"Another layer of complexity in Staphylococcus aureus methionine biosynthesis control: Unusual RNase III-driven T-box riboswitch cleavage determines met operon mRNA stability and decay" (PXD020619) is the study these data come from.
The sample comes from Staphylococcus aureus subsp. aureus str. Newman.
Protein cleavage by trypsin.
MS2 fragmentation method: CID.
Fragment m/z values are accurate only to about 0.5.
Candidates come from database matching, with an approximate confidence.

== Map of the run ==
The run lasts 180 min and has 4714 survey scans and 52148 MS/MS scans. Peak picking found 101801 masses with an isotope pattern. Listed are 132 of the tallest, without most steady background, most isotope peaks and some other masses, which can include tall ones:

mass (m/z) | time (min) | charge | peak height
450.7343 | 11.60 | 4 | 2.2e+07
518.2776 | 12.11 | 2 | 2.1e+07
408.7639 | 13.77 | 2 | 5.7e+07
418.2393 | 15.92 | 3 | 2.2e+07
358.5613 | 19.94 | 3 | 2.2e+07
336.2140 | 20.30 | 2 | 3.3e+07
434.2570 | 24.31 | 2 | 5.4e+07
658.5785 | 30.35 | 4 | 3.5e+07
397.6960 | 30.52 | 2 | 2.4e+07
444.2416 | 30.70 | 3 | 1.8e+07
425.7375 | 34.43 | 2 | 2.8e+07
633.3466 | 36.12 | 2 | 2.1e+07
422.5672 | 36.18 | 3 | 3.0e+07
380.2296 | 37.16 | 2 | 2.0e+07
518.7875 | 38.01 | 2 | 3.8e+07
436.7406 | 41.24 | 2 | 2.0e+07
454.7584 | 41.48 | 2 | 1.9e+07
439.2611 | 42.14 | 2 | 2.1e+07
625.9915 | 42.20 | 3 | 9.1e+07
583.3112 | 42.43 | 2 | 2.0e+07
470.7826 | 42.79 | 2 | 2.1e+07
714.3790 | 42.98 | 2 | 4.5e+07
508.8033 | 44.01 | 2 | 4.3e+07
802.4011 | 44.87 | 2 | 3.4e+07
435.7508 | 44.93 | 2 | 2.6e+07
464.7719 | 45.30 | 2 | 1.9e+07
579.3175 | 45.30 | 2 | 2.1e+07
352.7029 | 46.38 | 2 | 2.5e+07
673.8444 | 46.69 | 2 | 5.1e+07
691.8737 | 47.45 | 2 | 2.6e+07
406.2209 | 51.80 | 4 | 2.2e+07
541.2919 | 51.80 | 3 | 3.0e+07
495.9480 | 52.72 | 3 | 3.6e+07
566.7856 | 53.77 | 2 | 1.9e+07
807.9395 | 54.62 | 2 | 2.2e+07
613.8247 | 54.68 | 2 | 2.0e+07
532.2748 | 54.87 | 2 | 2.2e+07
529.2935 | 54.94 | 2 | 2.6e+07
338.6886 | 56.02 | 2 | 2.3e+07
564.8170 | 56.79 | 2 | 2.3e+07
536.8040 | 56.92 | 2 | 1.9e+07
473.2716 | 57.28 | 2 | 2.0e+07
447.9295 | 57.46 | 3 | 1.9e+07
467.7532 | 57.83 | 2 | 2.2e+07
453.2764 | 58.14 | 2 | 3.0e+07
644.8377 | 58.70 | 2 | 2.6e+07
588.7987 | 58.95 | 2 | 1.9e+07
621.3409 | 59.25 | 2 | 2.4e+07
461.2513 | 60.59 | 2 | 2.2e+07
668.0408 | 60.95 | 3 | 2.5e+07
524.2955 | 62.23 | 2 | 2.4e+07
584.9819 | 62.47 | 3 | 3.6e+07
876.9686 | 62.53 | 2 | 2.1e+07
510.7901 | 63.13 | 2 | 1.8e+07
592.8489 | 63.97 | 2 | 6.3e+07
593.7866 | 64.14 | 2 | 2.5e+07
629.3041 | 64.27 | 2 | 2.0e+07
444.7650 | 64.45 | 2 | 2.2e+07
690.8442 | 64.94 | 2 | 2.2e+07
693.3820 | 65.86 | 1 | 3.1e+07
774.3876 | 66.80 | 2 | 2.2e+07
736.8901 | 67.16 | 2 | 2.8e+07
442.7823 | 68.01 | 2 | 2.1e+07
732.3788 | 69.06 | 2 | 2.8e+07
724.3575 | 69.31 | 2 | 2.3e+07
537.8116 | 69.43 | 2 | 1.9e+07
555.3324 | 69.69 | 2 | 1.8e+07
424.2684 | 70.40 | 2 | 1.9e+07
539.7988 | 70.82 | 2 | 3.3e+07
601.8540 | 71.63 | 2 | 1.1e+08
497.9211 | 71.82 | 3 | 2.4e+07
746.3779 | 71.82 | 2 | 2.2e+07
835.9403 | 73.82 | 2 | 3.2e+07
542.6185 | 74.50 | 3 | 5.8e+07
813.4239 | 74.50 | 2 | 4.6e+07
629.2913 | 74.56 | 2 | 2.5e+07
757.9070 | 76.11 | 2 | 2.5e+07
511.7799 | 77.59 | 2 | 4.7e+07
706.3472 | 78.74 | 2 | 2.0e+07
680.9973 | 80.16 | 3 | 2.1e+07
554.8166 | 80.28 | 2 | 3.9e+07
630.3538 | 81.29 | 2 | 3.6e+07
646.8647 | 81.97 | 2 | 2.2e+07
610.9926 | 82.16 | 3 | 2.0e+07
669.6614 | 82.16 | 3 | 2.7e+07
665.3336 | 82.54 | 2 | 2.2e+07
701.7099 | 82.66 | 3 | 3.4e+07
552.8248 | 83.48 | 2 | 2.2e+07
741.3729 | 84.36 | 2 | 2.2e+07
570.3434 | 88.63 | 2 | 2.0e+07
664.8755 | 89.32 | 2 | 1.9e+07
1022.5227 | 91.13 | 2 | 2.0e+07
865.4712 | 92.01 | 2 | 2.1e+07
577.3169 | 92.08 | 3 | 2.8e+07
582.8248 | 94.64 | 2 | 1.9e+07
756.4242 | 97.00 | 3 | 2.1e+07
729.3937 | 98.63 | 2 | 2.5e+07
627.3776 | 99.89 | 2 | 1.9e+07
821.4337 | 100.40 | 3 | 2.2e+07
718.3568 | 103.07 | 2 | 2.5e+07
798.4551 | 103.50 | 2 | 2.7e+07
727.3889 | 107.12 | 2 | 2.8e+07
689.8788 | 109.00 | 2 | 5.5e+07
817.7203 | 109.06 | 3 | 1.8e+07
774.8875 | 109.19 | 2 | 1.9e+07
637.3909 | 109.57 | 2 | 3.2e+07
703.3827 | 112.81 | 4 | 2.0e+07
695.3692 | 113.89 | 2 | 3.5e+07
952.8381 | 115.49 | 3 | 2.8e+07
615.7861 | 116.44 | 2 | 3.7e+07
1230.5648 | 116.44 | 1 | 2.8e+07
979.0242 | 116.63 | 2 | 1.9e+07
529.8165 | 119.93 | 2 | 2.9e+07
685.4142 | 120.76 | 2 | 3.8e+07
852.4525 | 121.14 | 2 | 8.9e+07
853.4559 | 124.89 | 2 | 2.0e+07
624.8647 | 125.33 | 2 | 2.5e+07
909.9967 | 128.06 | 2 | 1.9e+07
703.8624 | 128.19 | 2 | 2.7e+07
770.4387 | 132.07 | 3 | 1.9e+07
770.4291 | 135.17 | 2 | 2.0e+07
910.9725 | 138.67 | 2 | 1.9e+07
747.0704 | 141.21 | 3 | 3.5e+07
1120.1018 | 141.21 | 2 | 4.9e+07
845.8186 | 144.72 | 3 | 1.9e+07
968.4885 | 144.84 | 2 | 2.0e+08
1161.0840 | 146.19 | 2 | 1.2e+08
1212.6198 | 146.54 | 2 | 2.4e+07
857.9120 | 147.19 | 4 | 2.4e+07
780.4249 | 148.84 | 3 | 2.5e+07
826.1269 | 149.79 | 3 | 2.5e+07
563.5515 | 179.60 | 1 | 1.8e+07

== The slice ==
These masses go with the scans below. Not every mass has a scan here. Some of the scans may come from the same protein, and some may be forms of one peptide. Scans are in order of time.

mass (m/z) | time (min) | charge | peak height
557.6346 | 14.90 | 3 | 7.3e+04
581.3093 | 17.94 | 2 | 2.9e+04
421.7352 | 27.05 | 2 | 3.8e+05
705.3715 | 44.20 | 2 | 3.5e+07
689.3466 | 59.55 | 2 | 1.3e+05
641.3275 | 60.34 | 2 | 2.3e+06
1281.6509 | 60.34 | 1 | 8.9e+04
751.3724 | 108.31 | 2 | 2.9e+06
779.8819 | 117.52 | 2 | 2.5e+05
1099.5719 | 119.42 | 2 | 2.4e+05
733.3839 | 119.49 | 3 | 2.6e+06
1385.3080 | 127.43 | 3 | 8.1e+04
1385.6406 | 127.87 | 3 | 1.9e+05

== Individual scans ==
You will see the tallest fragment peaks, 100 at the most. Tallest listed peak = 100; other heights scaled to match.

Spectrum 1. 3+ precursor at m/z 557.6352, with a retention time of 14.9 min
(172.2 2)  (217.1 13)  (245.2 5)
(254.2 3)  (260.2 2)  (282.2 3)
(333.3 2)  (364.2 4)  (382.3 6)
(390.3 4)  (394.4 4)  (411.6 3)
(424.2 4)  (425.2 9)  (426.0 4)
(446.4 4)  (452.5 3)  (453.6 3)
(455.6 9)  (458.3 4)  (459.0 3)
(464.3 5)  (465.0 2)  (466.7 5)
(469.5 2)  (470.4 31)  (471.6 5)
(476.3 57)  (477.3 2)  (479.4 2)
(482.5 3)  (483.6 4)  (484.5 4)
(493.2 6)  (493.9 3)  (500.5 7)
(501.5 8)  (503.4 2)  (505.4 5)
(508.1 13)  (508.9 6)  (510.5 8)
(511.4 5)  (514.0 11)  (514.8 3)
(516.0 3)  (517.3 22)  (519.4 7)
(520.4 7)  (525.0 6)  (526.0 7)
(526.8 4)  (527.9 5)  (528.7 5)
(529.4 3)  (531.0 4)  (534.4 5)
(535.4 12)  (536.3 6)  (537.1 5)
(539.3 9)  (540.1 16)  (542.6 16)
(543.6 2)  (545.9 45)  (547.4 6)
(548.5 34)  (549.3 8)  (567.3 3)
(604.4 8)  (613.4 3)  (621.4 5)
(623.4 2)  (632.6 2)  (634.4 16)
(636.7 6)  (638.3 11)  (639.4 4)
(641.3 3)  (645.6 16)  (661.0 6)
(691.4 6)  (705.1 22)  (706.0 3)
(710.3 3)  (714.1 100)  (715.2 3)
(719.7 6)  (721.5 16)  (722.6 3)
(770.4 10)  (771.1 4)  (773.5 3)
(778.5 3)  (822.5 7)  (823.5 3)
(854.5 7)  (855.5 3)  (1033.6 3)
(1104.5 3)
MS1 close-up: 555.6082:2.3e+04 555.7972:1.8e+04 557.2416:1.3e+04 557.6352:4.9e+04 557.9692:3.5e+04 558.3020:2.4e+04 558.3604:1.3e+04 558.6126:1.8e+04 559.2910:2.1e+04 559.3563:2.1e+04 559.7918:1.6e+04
Proposed sequence: MIHK(+57.02)APNTSSTIVSK (strong)
Fragment annotation: 714.1 = y(13)^2+, 470.4 = y(13)-H2O^3+, 705.1 = y(13)-H2O^2+, 517.3 = y(10)^2+, 645.6 = y(12)^2+, 721.5 = y(7), 634.4 = y(6), 217.1 = a(2) or y(2)-NH3, 638.3 = b(5), 514.0 = y(14)^3+, 770.4 = y(14)^2+, 539.3 = a(4), 425.2 = b(7)^2+, 822.5 = y(8), 382.3 = b(3), 547.4 = y(5), 245.2 = b(2), 446.4 = y(4), 639.4 = b(5) 13C, 722.6 = y(7) 13C, 567.3 = b(4), 1033.6 = y(10), 823.5 = y(8) 13C, 333.3 = y(3)

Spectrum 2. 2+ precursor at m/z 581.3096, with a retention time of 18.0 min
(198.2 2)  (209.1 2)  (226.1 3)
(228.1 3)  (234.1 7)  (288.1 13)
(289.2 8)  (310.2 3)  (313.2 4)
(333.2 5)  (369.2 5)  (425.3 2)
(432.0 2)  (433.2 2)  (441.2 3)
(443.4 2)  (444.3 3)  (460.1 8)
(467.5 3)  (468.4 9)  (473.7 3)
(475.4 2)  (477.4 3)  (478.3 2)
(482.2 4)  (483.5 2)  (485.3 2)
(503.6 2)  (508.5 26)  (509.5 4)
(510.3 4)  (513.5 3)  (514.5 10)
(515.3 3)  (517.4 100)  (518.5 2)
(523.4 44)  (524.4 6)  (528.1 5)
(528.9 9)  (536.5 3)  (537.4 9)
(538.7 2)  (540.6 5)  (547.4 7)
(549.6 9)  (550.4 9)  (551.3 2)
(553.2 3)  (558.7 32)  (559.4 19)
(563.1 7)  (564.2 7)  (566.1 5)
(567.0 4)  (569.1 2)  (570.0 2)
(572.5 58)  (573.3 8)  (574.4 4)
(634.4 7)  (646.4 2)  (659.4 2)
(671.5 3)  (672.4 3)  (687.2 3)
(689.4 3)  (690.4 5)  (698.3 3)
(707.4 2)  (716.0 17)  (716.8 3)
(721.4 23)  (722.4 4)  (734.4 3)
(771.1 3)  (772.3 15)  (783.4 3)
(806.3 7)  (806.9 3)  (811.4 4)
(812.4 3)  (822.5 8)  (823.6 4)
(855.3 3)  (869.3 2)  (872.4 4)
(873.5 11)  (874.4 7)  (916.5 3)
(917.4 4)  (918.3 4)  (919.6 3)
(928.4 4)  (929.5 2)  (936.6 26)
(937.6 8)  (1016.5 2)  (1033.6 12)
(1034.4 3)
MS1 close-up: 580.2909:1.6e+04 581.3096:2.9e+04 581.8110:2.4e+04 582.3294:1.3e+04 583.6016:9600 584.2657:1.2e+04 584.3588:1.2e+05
Relative to scan 1, this peptide measures about 509.28 Da lighter. Shared peaks include that scan's y(3), y(5), y(6), y(7), y(8), y(10) and y(10)^2+.
Proposed sequence: (+57.02)-APNTSSTIVSK (moderate)
Fragment annotation: 517.4 = y(10)^2+, 572.5 = parent-H2O^2+, 508.5 = y(10)-H2O^2+, 936.6 = y(9), 721.4 = y(7), 1033.6 = y(10), 822.5 = y(8), 937.6 = y(9) 13C, 234.1 = y(2), 634.4 = y(6), 547.4 = y(5), 333.2 = y(3), 510.3 = b(5)-H2O, 928.4 = b(9), 722.4 = y(7) 13C, 811.4 = b(8)-H2O, 823.6 = y(8) 13C, 226.1 = b(2), 1034.4 = y(10) 13C, 441.2 = b(4), 929.5 = b(9) 13C, 198.2 = a(2)

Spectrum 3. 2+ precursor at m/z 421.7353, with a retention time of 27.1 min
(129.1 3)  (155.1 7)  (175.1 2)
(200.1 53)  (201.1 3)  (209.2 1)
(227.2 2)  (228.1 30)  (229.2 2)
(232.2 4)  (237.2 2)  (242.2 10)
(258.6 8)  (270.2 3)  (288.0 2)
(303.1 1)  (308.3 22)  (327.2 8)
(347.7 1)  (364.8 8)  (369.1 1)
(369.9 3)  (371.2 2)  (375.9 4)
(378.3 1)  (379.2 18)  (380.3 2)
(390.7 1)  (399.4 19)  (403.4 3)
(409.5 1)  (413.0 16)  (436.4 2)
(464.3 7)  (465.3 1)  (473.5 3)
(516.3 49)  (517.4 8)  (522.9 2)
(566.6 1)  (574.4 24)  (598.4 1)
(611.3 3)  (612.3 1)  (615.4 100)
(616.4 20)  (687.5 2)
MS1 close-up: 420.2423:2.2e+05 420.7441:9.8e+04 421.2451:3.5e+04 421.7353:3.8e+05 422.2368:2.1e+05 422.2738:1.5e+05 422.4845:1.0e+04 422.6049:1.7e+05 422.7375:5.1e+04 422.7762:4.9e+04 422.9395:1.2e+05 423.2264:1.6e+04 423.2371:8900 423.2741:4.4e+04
Proposed sequence: (+57.02)-GIVHFGR (strong)
Fragment annotation: 615.4 = y(5), 200.1 = a(2), 516.3 = y(4), 228.1 = b(2), 308.3 = y(5)^2+, 616.4 = y(5) 13C, 379.2 = y(3), 413.0 = parent-H2O^2+, 364.8 = y(6)^2+, 327.2 = b(3), 258.6 = y(4)^2+, 517.4 = y(4) 13C, 464.3 = b(4), 232.2 = y(2), 611.3 = b(5), 380.3 = y(3) 13C, 612.3 = b(5) 13C, 465.3 = b(4) 13C

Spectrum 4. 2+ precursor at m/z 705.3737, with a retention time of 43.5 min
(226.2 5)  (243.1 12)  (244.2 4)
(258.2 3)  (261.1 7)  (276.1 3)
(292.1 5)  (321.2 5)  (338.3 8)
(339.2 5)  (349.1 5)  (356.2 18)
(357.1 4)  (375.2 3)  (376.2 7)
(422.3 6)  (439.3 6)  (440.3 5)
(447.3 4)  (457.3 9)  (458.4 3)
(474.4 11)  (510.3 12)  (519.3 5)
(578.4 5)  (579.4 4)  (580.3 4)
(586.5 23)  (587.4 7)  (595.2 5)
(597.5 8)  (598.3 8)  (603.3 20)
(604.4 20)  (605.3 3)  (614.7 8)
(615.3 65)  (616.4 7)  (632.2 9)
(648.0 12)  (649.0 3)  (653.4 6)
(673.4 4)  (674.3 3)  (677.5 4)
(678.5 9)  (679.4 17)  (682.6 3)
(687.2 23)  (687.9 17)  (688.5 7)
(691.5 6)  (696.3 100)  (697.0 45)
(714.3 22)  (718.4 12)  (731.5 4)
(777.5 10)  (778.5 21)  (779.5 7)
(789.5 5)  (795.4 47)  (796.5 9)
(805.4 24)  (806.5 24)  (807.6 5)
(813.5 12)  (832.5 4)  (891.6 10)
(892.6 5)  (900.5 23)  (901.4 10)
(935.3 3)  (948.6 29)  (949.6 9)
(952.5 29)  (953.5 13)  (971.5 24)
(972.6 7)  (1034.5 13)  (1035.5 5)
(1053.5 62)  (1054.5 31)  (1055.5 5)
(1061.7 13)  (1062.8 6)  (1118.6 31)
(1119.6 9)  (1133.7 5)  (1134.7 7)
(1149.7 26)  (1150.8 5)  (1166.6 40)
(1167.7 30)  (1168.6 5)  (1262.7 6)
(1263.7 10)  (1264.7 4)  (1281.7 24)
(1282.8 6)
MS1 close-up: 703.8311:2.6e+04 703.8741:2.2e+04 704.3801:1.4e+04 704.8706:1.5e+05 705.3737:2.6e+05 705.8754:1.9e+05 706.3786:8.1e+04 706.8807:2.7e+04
Proposed sequence: KYFASVVPAADNK (very strong)
Fragment annotation: 696.3 = parent-H2O^2+, 615.3 = y(6), 795.4 = b(7), 1118.6 = y(11), 1149.7 = b(11), 1281.7 = y(12), 971.5 = y(10), 900.5 = y(9), 714.3 = y(7), 778.5 = b(7)-NH3, 679.4 = b(6)-NH3, 1034.5 = b(10), 813.5 = y(8), 243.1 = y(2)-H2O, 510.3 = b(4), 901.4 = y(9) 13C, 1263.7 = b(12), 777.5 = b(7)-H2O, 796.5 = b(7) 13C, 1119.6 = y(11) 13C, 616.4 = y(6) 13C, 972.6 = y(10) 13C, 376.2 = y(3), 779.5 = b(7)-NH3 13C, 261.1 = y(2), 439.3 = b(3), 422.3 = b(3)-NH3, 1282.8 = y(12) 13C, 1150.8 = b(11) 13C, 1035.5 = b(10) 13C, 892.6 = b(8), 292.1 = b(2), 447.3 = y(4)

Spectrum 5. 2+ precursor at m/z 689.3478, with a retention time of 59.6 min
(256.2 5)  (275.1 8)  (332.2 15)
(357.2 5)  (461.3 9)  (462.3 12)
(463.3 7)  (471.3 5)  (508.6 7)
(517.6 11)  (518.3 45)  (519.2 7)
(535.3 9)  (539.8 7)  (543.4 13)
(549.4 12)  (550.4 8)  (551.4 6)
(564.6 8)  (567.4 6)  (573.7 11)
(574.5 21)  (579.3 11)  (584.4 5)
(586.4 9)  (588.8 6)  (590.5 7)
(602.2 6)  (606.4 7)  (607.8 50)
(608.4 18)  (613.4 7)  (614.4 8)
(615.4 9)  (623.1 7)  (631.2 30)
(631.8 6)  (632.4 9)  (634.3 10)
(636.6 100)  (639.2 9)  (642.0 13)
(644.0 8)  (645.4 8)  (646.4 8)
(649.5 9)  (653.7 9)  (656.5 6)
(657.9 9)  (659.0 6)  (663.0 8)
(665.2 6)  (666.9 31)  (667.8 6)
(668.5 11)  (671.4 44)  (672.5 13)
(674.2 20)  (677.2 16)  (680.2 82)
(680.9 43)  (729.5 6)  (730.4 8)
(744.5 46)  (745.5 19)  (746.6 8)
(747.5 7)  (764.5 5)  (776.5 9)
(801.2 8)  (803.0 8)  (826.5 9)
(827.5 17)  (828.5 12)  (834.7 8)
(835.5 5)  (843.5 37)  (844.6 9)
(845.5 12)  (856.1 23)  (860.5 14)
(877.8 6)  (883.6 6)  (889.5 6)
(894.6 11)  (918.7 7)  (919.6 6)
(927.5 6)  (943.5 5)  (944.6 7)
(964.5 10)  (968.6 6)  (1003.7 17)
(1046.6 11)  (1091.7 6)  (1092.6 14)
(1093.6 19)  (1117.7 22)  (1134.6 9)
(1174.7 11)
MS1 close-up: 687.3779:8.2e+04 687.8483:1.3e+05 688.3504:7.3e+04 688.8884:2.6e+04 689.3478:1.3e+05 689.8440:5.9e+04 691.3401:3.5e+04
Proposed sequence: no reliable match

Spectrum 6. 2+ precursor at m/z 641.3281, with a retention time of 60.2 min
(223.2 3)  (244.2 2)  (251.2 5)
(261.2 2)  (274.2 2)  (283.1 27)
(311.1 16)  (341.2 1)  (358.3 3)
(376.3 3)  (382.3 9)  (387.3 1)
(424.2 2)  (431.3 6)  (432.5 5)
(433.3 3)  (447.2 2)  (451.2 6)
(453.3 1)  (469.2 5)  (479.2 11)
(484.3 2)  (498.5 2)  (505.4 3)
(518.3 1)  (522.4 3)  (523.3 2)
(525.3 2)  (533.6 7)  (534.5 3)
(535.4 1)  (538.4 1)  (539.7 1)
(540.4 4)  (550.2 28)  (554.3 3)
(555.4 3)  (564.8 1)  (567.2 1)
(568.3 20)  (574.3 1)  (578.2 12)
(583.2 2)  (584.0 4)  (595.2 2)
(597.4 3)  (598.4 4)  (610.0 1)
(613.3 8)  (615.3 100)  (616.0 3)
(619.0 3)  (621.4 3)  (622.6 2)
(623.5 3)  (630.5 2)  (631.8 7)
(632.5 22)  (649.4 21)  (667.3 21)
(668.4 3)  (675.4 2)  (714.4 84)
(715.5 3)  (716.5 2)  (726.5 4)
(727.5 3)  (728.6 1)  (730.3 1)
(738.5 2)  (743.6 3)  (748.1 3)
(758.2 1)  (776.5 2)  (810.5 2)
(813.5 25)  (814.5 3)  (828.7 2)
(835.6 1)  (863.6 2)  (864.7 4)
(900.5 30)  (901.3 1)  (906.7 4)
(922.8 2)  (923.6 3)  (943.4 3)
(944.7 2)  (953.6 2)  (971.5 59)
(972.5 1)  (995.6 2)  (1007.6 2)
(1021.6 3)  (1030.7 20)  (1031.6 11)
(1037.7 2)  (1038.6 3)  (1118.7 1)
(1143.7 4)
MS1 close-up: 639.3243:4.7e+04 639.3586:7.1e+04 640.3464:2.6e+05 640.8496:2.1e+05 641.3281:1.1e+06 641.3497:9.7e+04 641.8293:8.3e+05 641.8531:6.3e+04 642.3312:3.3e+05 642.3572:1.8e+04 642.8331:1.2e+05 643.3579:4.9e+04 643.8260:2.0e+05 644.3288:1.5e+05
Relative to scan 4, this peptide measures about 128.09 Da lighter. Recurring here: that scan's y(2), y(3), y(6), y(7), y(8), y(9) and y(10). Shifted by that mass: that scan's b(3) to 311.1 (b(2) here), b(4) to 382.3 (b(3) here), b(7) to 667.3 (b(6) here), b(11) to 1021.6 (b(10) here).
Proposed sequence: YFASVVPAADNK (very strong)
Fragment annotation: 615.3 = y(6), 714.4 = y(7), 971.5 = y(10), 900.5 = y(9), 550.2 = b(5)-H2O, 283.1 = a(2), 813.5 = y(8), 632.5 = parent-H2O^2+, 667.3 = b(6), 649.4 = b(6)-H2O, 568.3 = b(5), 311.1 = b(2), 382.3 = b(3), 451.2 = b(4)-H2O, 469.2 = b(4), 598.4 = y(6)-NH3, 1021.6 = b(10), 376.3 = y(3), 814.5 = y(8) 13C, 715.5 = y(7) 13C, 668.4 = b(6) 13C, 244.2 = y(2)-NH3, 261.2 = y(2), 901.3 = y(9) 13C, 972.5 = y(10) 13C

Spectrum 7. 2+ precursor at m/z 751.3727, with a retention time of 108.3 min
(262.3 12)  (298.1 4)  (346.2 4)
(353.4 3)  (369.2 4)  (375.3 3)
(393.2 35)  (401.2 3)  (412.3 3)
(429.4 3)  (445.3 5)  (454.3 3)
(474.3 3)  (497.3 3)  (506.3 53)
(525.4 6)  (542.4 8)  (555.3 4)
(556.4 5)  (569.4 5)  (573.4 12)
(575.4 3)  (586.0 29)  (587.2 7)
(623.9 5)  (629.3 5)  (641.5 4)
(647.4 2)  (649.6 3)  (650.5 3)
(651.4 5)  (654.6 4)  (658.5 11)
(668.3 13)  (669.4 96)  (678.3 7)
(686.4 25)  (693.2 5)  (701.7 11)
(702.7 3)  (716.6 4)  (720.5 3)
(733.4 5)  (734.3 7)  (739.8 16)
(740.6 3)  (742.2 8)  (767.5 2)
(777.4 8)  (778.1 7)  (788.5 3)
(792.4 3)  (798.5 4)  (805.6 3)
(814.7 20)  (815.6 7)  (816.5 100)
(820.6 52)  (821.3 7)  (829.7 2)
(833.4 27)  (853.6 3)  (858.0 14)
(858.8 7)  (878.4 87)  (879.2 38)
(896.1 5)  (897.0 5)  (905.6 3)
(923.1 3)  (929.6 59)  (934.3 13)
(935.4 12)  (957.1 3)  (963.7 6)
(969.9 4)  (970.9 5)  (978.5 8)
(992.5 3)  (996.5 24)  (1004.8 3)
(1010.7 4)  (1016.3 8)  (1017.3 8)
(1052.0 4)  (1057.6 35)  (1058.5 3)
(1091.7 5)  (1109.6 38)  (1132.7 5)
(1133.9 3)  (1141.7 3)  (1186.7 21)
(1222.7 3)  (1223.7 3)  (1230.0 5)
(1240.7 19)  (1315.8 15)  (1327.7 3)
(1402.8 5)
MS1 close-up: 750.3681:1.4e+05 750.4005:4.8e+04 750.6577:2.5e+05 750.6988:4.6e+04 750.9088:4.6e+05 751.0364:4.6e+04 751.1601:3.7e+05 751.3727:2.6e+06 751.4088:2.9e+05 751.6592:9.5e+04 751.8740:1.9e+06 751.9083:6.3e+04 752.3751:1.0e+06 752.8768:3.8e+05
Proposed sequence: VSEEQLFYLMSR (very strong)
Fragment annotation: 816.5 = y(6), 669.4 = y(5), 929.6 = y(7), 506.3 = y(4), 1109.6 = b(9), 393.2 = y(3), 1057.6 = y(8), 833.4 = b(7), 686.4 = b(6), 996.5 = b(8), 1186.7 = y(9), 1240.7 = b(10), 1315.8 = y(10), 668.3 = b(6)-H2O, 573.4 = b(5), 262.3 = y(2), 658.5 = y(10)^2+ or a(6), 978.5 = b(8)-H2O, 445.3 = b(4), 1091.7 = b(9)-H2O, 651.4 = y(5)-H2O, 1402.8 = y(11), 556.4 = b(5)-NH3, 555.3 = b(5)-H2O, 298.1 = b(3)-H2O, 798.5 = y(6)-H2O, 1327.7 = b(11), 1223.7 = b(10)-NH3, 1222.7 = b(10)-H2O, 1058.5 = y(8) 13C, 375.3 = y(3)-H2O

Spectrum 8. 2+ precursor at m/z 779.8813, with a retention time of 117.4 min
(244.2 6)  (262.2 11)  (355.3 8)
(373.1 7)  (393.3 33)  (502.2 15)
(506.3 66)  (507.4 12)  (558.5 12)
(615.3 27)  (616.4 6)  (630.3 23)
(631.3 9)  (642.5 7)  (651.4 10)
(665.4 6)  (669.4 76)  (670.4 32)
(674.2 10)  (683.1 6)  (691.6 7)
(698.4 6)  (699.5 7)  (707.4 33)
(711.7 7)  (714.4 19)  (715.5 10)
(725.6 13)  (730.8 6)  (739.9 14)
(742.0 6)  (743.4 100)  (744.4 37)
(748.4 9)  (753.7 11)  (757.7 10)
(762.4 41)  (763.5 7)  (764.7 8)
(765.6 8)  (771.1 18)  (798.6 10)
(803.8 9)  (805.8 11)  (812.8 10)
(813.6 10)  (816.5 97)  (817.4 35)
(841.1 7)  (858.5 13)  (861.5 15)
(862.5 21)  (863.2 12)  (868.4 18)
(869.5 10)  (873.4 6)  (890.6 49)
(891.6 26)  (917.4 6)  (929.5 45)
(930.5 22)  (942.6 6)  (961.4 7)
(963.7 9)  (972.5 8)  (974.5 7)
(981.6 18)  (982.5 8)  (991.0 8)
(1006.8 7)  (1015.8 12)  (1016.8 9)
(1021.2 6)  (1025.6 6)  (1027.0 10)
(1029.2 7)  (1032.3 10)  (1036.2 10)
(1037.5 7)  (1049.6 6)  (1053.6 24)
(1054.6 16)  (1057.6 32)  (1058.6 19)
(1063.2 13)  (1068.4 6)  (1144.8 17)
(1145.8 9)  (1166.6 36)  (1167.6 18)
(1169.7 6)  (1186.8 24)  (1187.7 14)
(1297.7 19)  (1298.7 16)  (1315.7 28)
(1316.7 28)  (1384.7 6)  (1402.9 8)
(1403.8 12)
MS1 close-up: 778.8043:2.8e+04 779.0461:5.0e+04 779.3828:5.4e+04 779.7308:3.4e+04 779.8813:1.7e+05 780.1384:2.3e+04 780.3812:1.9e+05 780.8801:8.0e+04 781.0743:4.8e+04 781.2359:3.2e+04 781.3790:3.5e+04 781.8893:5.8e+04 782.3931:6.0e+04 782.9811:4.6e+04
Against scan 7, this peptide measures about 57.02 Da heavier. Recurring here: scan 7's y(4), y(5), y(6), y(7), y(8), y(9), y(10) and y(11). Moved by the same mass: that scan's b(4) to 502.2, b(5) to 630.3, b(6) to 743.4, b(7) to 890.6, b(8) to 1053.6.
Proposed sequence: (+57.02)-VSEEQLFYLMSR (moderate)
Fragment annotation: 743.4 = b(6), 816.5 = y(6), 669.4 = y(5), 506.3 = y(4), 890.6 = b(7), 929.5 = y(7), 744.4 = b(6) 13C, 1166.6 = b(9), 817.4 = y(6) 13C, 393.3 = y(3), 1057.6 = y(8), 670.4 = y(5) 13C, 1315.7 = y(10), 1316.7 = y(10) 13C, 891.6 = b(7) 13C, 1186.8 = y(9), 1053.6 = b(8), 630.3 = b(5), 930.5 = y(7) 13C, 862.5 = a(7), 1058.6 = y(8) 13C, 1297.7 = b(10), 1167.6 = b(9) 13C, 771.1 = parent-H2O^2+, 1054.6 = b(8) 13C, 502.2 = b(4), 1187.7 = y(9) 13C, 507.4 = y(4) 13C, 262.2 = y(2), 651.4 = y(5)-H2O, 631.3 = b(5) 13C, 1402.9 = y(11), 355.3 = b(3)-H2O, 373.1 = b(3), 873.4 = b(7)-NH3, 1025.6 = a(8), 1169.7 = y(9)-NH3

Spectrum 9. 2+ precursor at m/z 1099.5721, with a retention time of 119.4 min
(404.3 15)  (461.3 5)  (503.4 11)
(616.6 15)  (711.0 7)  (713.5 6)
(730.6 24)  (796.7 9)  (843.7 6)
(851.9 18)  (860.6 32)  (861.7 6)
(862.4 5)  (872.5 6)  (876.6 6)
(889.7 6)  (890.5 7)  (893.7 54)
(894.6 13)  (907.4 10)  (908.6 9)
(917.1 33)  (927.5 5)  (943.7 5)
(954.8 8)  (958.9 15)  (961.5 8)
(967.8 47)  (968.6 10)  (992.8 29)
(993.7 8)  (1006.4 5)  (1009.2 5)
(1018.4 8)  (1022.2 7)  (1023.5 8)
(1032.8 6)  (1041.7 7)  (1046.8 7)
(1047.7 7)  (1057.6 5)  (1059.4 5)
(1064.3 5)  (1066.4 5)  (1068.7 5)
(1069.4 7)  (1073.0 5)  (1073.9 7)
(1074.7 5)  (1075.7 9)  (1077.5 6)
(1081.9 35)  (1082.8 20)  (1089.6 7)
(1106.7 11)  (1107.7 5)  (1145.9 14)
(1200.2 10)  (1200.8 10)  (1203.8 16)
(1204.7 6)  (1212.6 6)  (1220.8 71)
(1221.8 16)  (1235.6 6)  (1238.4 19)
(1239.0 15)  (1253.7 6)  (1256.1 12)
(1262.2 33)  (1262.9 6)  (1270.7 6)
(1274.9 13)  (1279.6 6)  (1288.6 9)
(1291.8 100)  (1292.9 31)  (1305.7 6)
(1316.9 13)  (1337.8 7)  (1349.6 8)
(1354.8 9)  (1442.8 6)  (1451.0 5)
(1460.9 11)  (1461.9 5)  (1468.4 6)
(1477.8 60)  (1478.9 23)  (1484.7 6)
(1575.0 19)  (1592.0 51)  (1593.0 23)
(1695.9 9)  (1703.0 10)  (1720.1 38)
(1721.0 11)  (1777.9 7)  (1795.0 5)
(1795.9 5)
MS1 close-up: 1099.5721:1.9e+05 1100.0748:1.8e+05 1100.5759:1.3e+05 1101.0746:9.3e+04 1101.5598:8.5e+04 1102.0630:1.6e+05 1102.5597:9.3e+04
Proposed sequence: YTTIQNWANNVYNLVTKR (very strong)
Fragment annotation: 1291.8 = y(11), 1220.8 = y(10), 1477.8 = y(12), 893.7 = y(7), 1592.0 = y(13), 967.8 = y(16)^2+, 1720.1 = y(14), 917.1 = y(15)^2+, 860.6 = y(14)^2+, 1292.9 = y(11) 13C, 992.8 = y(8), 730.6 = y(6), 1478.9 = y(12) 13C, 1593.0 = y(13) 13C, 1575.0 = y(13)-NH3, 1203.8 = y(10)-NH3, 1221.8 = y(10) 13C, 958.9 = y(16)-H2O^2+, 616.6 = y(5), 404.3 = y(3), 894.6 = y(7) 13C, 1274.9 = y(11)-NH3, 1721.0 = y(14) 13C, 1106.7 = y(9), 1460.9 = y(12)-NH3, 503.4 = y(4), 1703.0 = y(14)-NH3, 796.7 = y(13)^2+, 1695.9 = b(14), 1288.6 = b(11)-NH3, 1075.7 = b(9)-NH3, 993.7 = y(8) 13C, 961.5 = b(8)-NH3, 890.5 = b(7)-NH3, 1777.9 = b(15)-NH3, 1204.7 = y(10)-NH3 13C, 713.5 = y(6)-NH3, 876.6 = y(7)-NH3, 1305.7 = b(11), 1461.9 = y(12)-NH3 13C, 1107.7 = y(9) 13C, 1795.9 = b(15) 13C, 1795.0 = b(15)

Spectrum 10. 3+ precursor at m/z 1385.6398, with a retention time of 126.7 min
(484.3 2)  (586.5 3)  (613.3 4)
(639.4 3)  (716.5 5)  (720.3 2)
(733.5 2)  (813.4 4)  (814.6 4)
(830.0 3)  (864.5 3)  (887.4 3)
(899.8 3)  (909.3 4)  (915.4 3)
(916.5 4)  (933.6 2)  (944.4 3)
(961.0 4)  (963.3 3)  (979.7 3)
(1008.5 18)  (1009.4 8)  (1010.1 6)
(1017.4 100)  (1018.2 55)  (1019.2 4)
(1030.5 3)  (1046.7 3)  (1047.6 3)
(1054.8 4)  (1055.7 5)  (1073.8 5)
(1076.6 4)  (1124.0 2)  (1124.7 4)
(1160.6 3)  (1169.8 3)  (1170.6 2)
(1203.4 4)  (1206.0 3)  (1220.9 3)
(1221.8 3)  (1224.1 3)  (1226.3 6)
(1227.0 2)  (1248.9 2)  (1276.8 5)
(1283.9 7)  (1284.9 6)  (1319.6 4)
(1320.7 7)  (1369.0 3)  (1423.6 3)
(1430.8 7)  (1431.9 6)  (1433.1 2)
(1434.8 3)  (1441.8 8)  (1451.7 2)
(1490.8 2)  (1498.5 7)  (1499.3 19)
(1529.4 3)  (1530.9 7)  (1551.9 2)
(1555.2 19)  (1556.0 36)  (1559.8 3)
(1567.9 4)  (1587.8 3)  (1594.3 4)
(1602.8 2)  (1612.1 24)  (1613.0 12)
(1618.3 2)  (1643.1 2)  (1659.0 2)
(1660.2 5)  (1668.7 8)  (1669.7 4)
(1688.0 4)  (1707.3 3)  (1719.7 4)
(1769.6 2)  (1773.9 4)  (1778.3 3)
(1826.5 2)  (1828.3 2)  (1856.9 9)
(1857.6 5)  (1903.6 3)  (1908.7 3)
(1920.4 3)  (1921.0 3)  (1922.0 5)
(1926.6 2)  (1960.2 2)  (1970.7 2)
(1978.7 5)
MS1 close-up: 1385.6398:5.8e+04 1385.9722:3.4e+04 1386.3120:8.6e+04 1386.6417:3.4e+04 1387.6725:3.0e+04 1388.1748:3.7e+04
Proposed sequence: SNIEC(+57.02)DTLILDNESTSDTIPYN(+0.98)EVFNDQISLEHEAK (weak) / SNIEC(+57.02)DTLILDNESTSDTIPYNEVFNDQ(+0.98)ISLEHEAK (very weak) / SNIEC(+57.02)DTLILDNESTSDTIPYNEVFN(+0.98)DQISLEHEAK (very weak)
Fragment annotation, assuming the first: 1017.4 = y(17)^2+, 1612.1 = y(28)^2+, 1555.2 = y(27)^2+, 1008.5 = y(17)-H2O^2+, 1668.7 = y(29)^2+, 1430.8 = y(12), 1431.9 = y(12) 13C, 613.3 = y(5), 1319.6 = y(23)^2+, 1124.7 = y(19)^2+, 1773.9 = y(15), 813.4 = y(7), 1921.0 = y(33)^2+, 484.3 = y(4)

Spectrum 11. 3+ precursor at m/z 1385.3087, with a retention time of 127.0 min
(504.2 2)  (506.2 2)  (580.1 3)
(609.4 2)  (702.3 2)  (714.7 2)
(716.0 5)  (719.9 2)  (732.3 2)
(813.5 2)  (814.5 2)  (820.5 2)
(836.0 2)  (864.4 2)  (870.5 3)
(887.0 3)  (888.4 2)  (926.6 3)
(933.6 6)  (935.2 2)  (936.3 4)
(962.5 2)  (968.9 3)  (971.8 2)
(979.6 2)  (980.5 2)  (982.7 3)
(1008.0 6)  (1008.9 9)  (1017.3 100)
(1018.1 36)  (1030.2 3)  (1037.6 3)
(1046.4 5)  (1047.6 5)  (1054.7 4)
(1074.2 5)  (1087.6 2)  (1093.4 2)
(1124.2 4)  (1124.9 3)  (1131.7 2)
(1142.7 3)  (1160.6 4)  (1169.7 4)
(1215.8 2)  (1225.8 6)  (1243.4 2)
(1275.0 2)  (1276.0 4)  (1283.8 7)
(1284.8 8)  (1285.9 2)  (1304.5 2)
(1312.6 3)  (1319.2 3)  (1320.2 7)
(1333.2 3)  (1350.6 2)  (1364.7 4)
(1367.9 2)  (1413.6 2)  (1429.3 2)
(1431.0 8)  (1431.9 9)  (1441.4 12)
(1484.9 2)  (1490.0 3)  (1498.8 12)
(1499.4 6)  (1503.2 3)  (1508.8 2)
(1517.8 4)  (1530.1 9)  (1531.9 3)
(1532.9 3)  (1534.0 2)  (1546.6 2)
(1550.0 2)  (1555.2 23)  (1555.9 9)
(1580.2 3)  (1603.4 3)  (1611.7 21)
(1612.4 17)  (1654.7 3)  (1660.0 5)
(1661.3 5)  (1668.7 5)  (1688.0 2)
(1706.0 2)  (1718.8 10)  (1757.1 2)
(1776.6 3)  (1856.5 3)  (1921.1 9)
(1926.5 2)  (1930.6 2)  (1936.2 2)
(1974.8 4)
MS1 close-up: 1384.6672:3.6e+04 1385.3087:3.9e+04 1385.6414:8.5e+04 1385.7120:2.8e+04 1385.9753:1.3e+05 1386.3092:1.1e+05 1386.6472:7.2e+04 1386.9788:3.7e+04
Proposed sequence: SNIEC(+57.02)DTLILDNESTSDTIPYNEVFNDQISLEHEAK (very strong)
Fragment annotation: 1017.3 = y(17)^2+, 1611.7 = y(28)^2+, 1718.8 = y(30)^2+, 1431.9 = y(25)-H2O^2+, 1530.1 = y(13), 1431.0 = y(12), 1283.8 = y(11), 933.6 = b(8), 1517.8 = b(13), 1054.7 = y(9), 1124.2 = y(19)^2+, 1276.0 = y(22)^2+, 1169.7 = y(10), 926.6 = y(8), 1142.7 = b(10)-NH3, 1319.2 = y(23)^2+, 1936.2 = y(16), 1688.0 = b(15)-H2O

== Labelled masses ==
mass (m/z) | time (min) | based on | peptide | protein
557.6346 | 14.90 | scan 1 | MIHK(+57.02)APNTSSTIVSK | SAV0846
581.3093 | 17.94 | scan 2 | (+57.02)-APNTSSTIVSK (uncertain) | SAV0846, if the peptide is right
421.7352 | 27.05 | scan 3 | (+57.02)-GIVHFGR | SAV0846
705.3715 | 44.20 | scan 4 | KYFASVVPAADNK | SAV0846
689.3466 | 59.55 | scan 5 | no label | -
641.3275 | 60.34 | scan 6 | YFASVVPAADNK | SAV0846
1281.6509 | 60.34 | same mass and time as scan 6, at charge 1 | YFASVVPAADNK | SAV0846
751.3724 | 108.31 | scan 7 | VSEEQLFYLMSR | SAV0846
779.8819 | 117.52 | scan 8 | (+57.02)-VSEEQLFYLMSR (uncertain) | SAV0846, if the peptide is right
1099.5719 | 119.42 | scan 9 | YTTIQNWANNVYNLVTKR | SAV0846
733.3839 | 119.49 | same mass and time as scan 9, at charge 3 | YTTIQNWANNVYNLVTKR | SAV0846
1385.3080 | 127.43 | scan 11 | SNIEC(+57.02)DTLILDNESTSDTIPYNEVFNDQISLEHEAK | SAV0846
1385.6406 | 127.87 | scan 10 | SNIEC(+57.02)DTLILDNESTSDTIPYN(+0.98)EVFNDQISLEHEAK (site uncertain) | SAV0846

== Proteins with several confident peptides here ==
- Scans 1, 3, 4, 6, 7, 9, 10 and 11: 7 peptides of Iron-sulfur cluster assembly SufBD family protein SAV0846 (SAV0846, Q99VF9). These scans cover residues 159-171, 258-275, 331-345, 358-364, 371-406 and 410-421 of its 465 residues. Scans 2 and 8 may belong here too.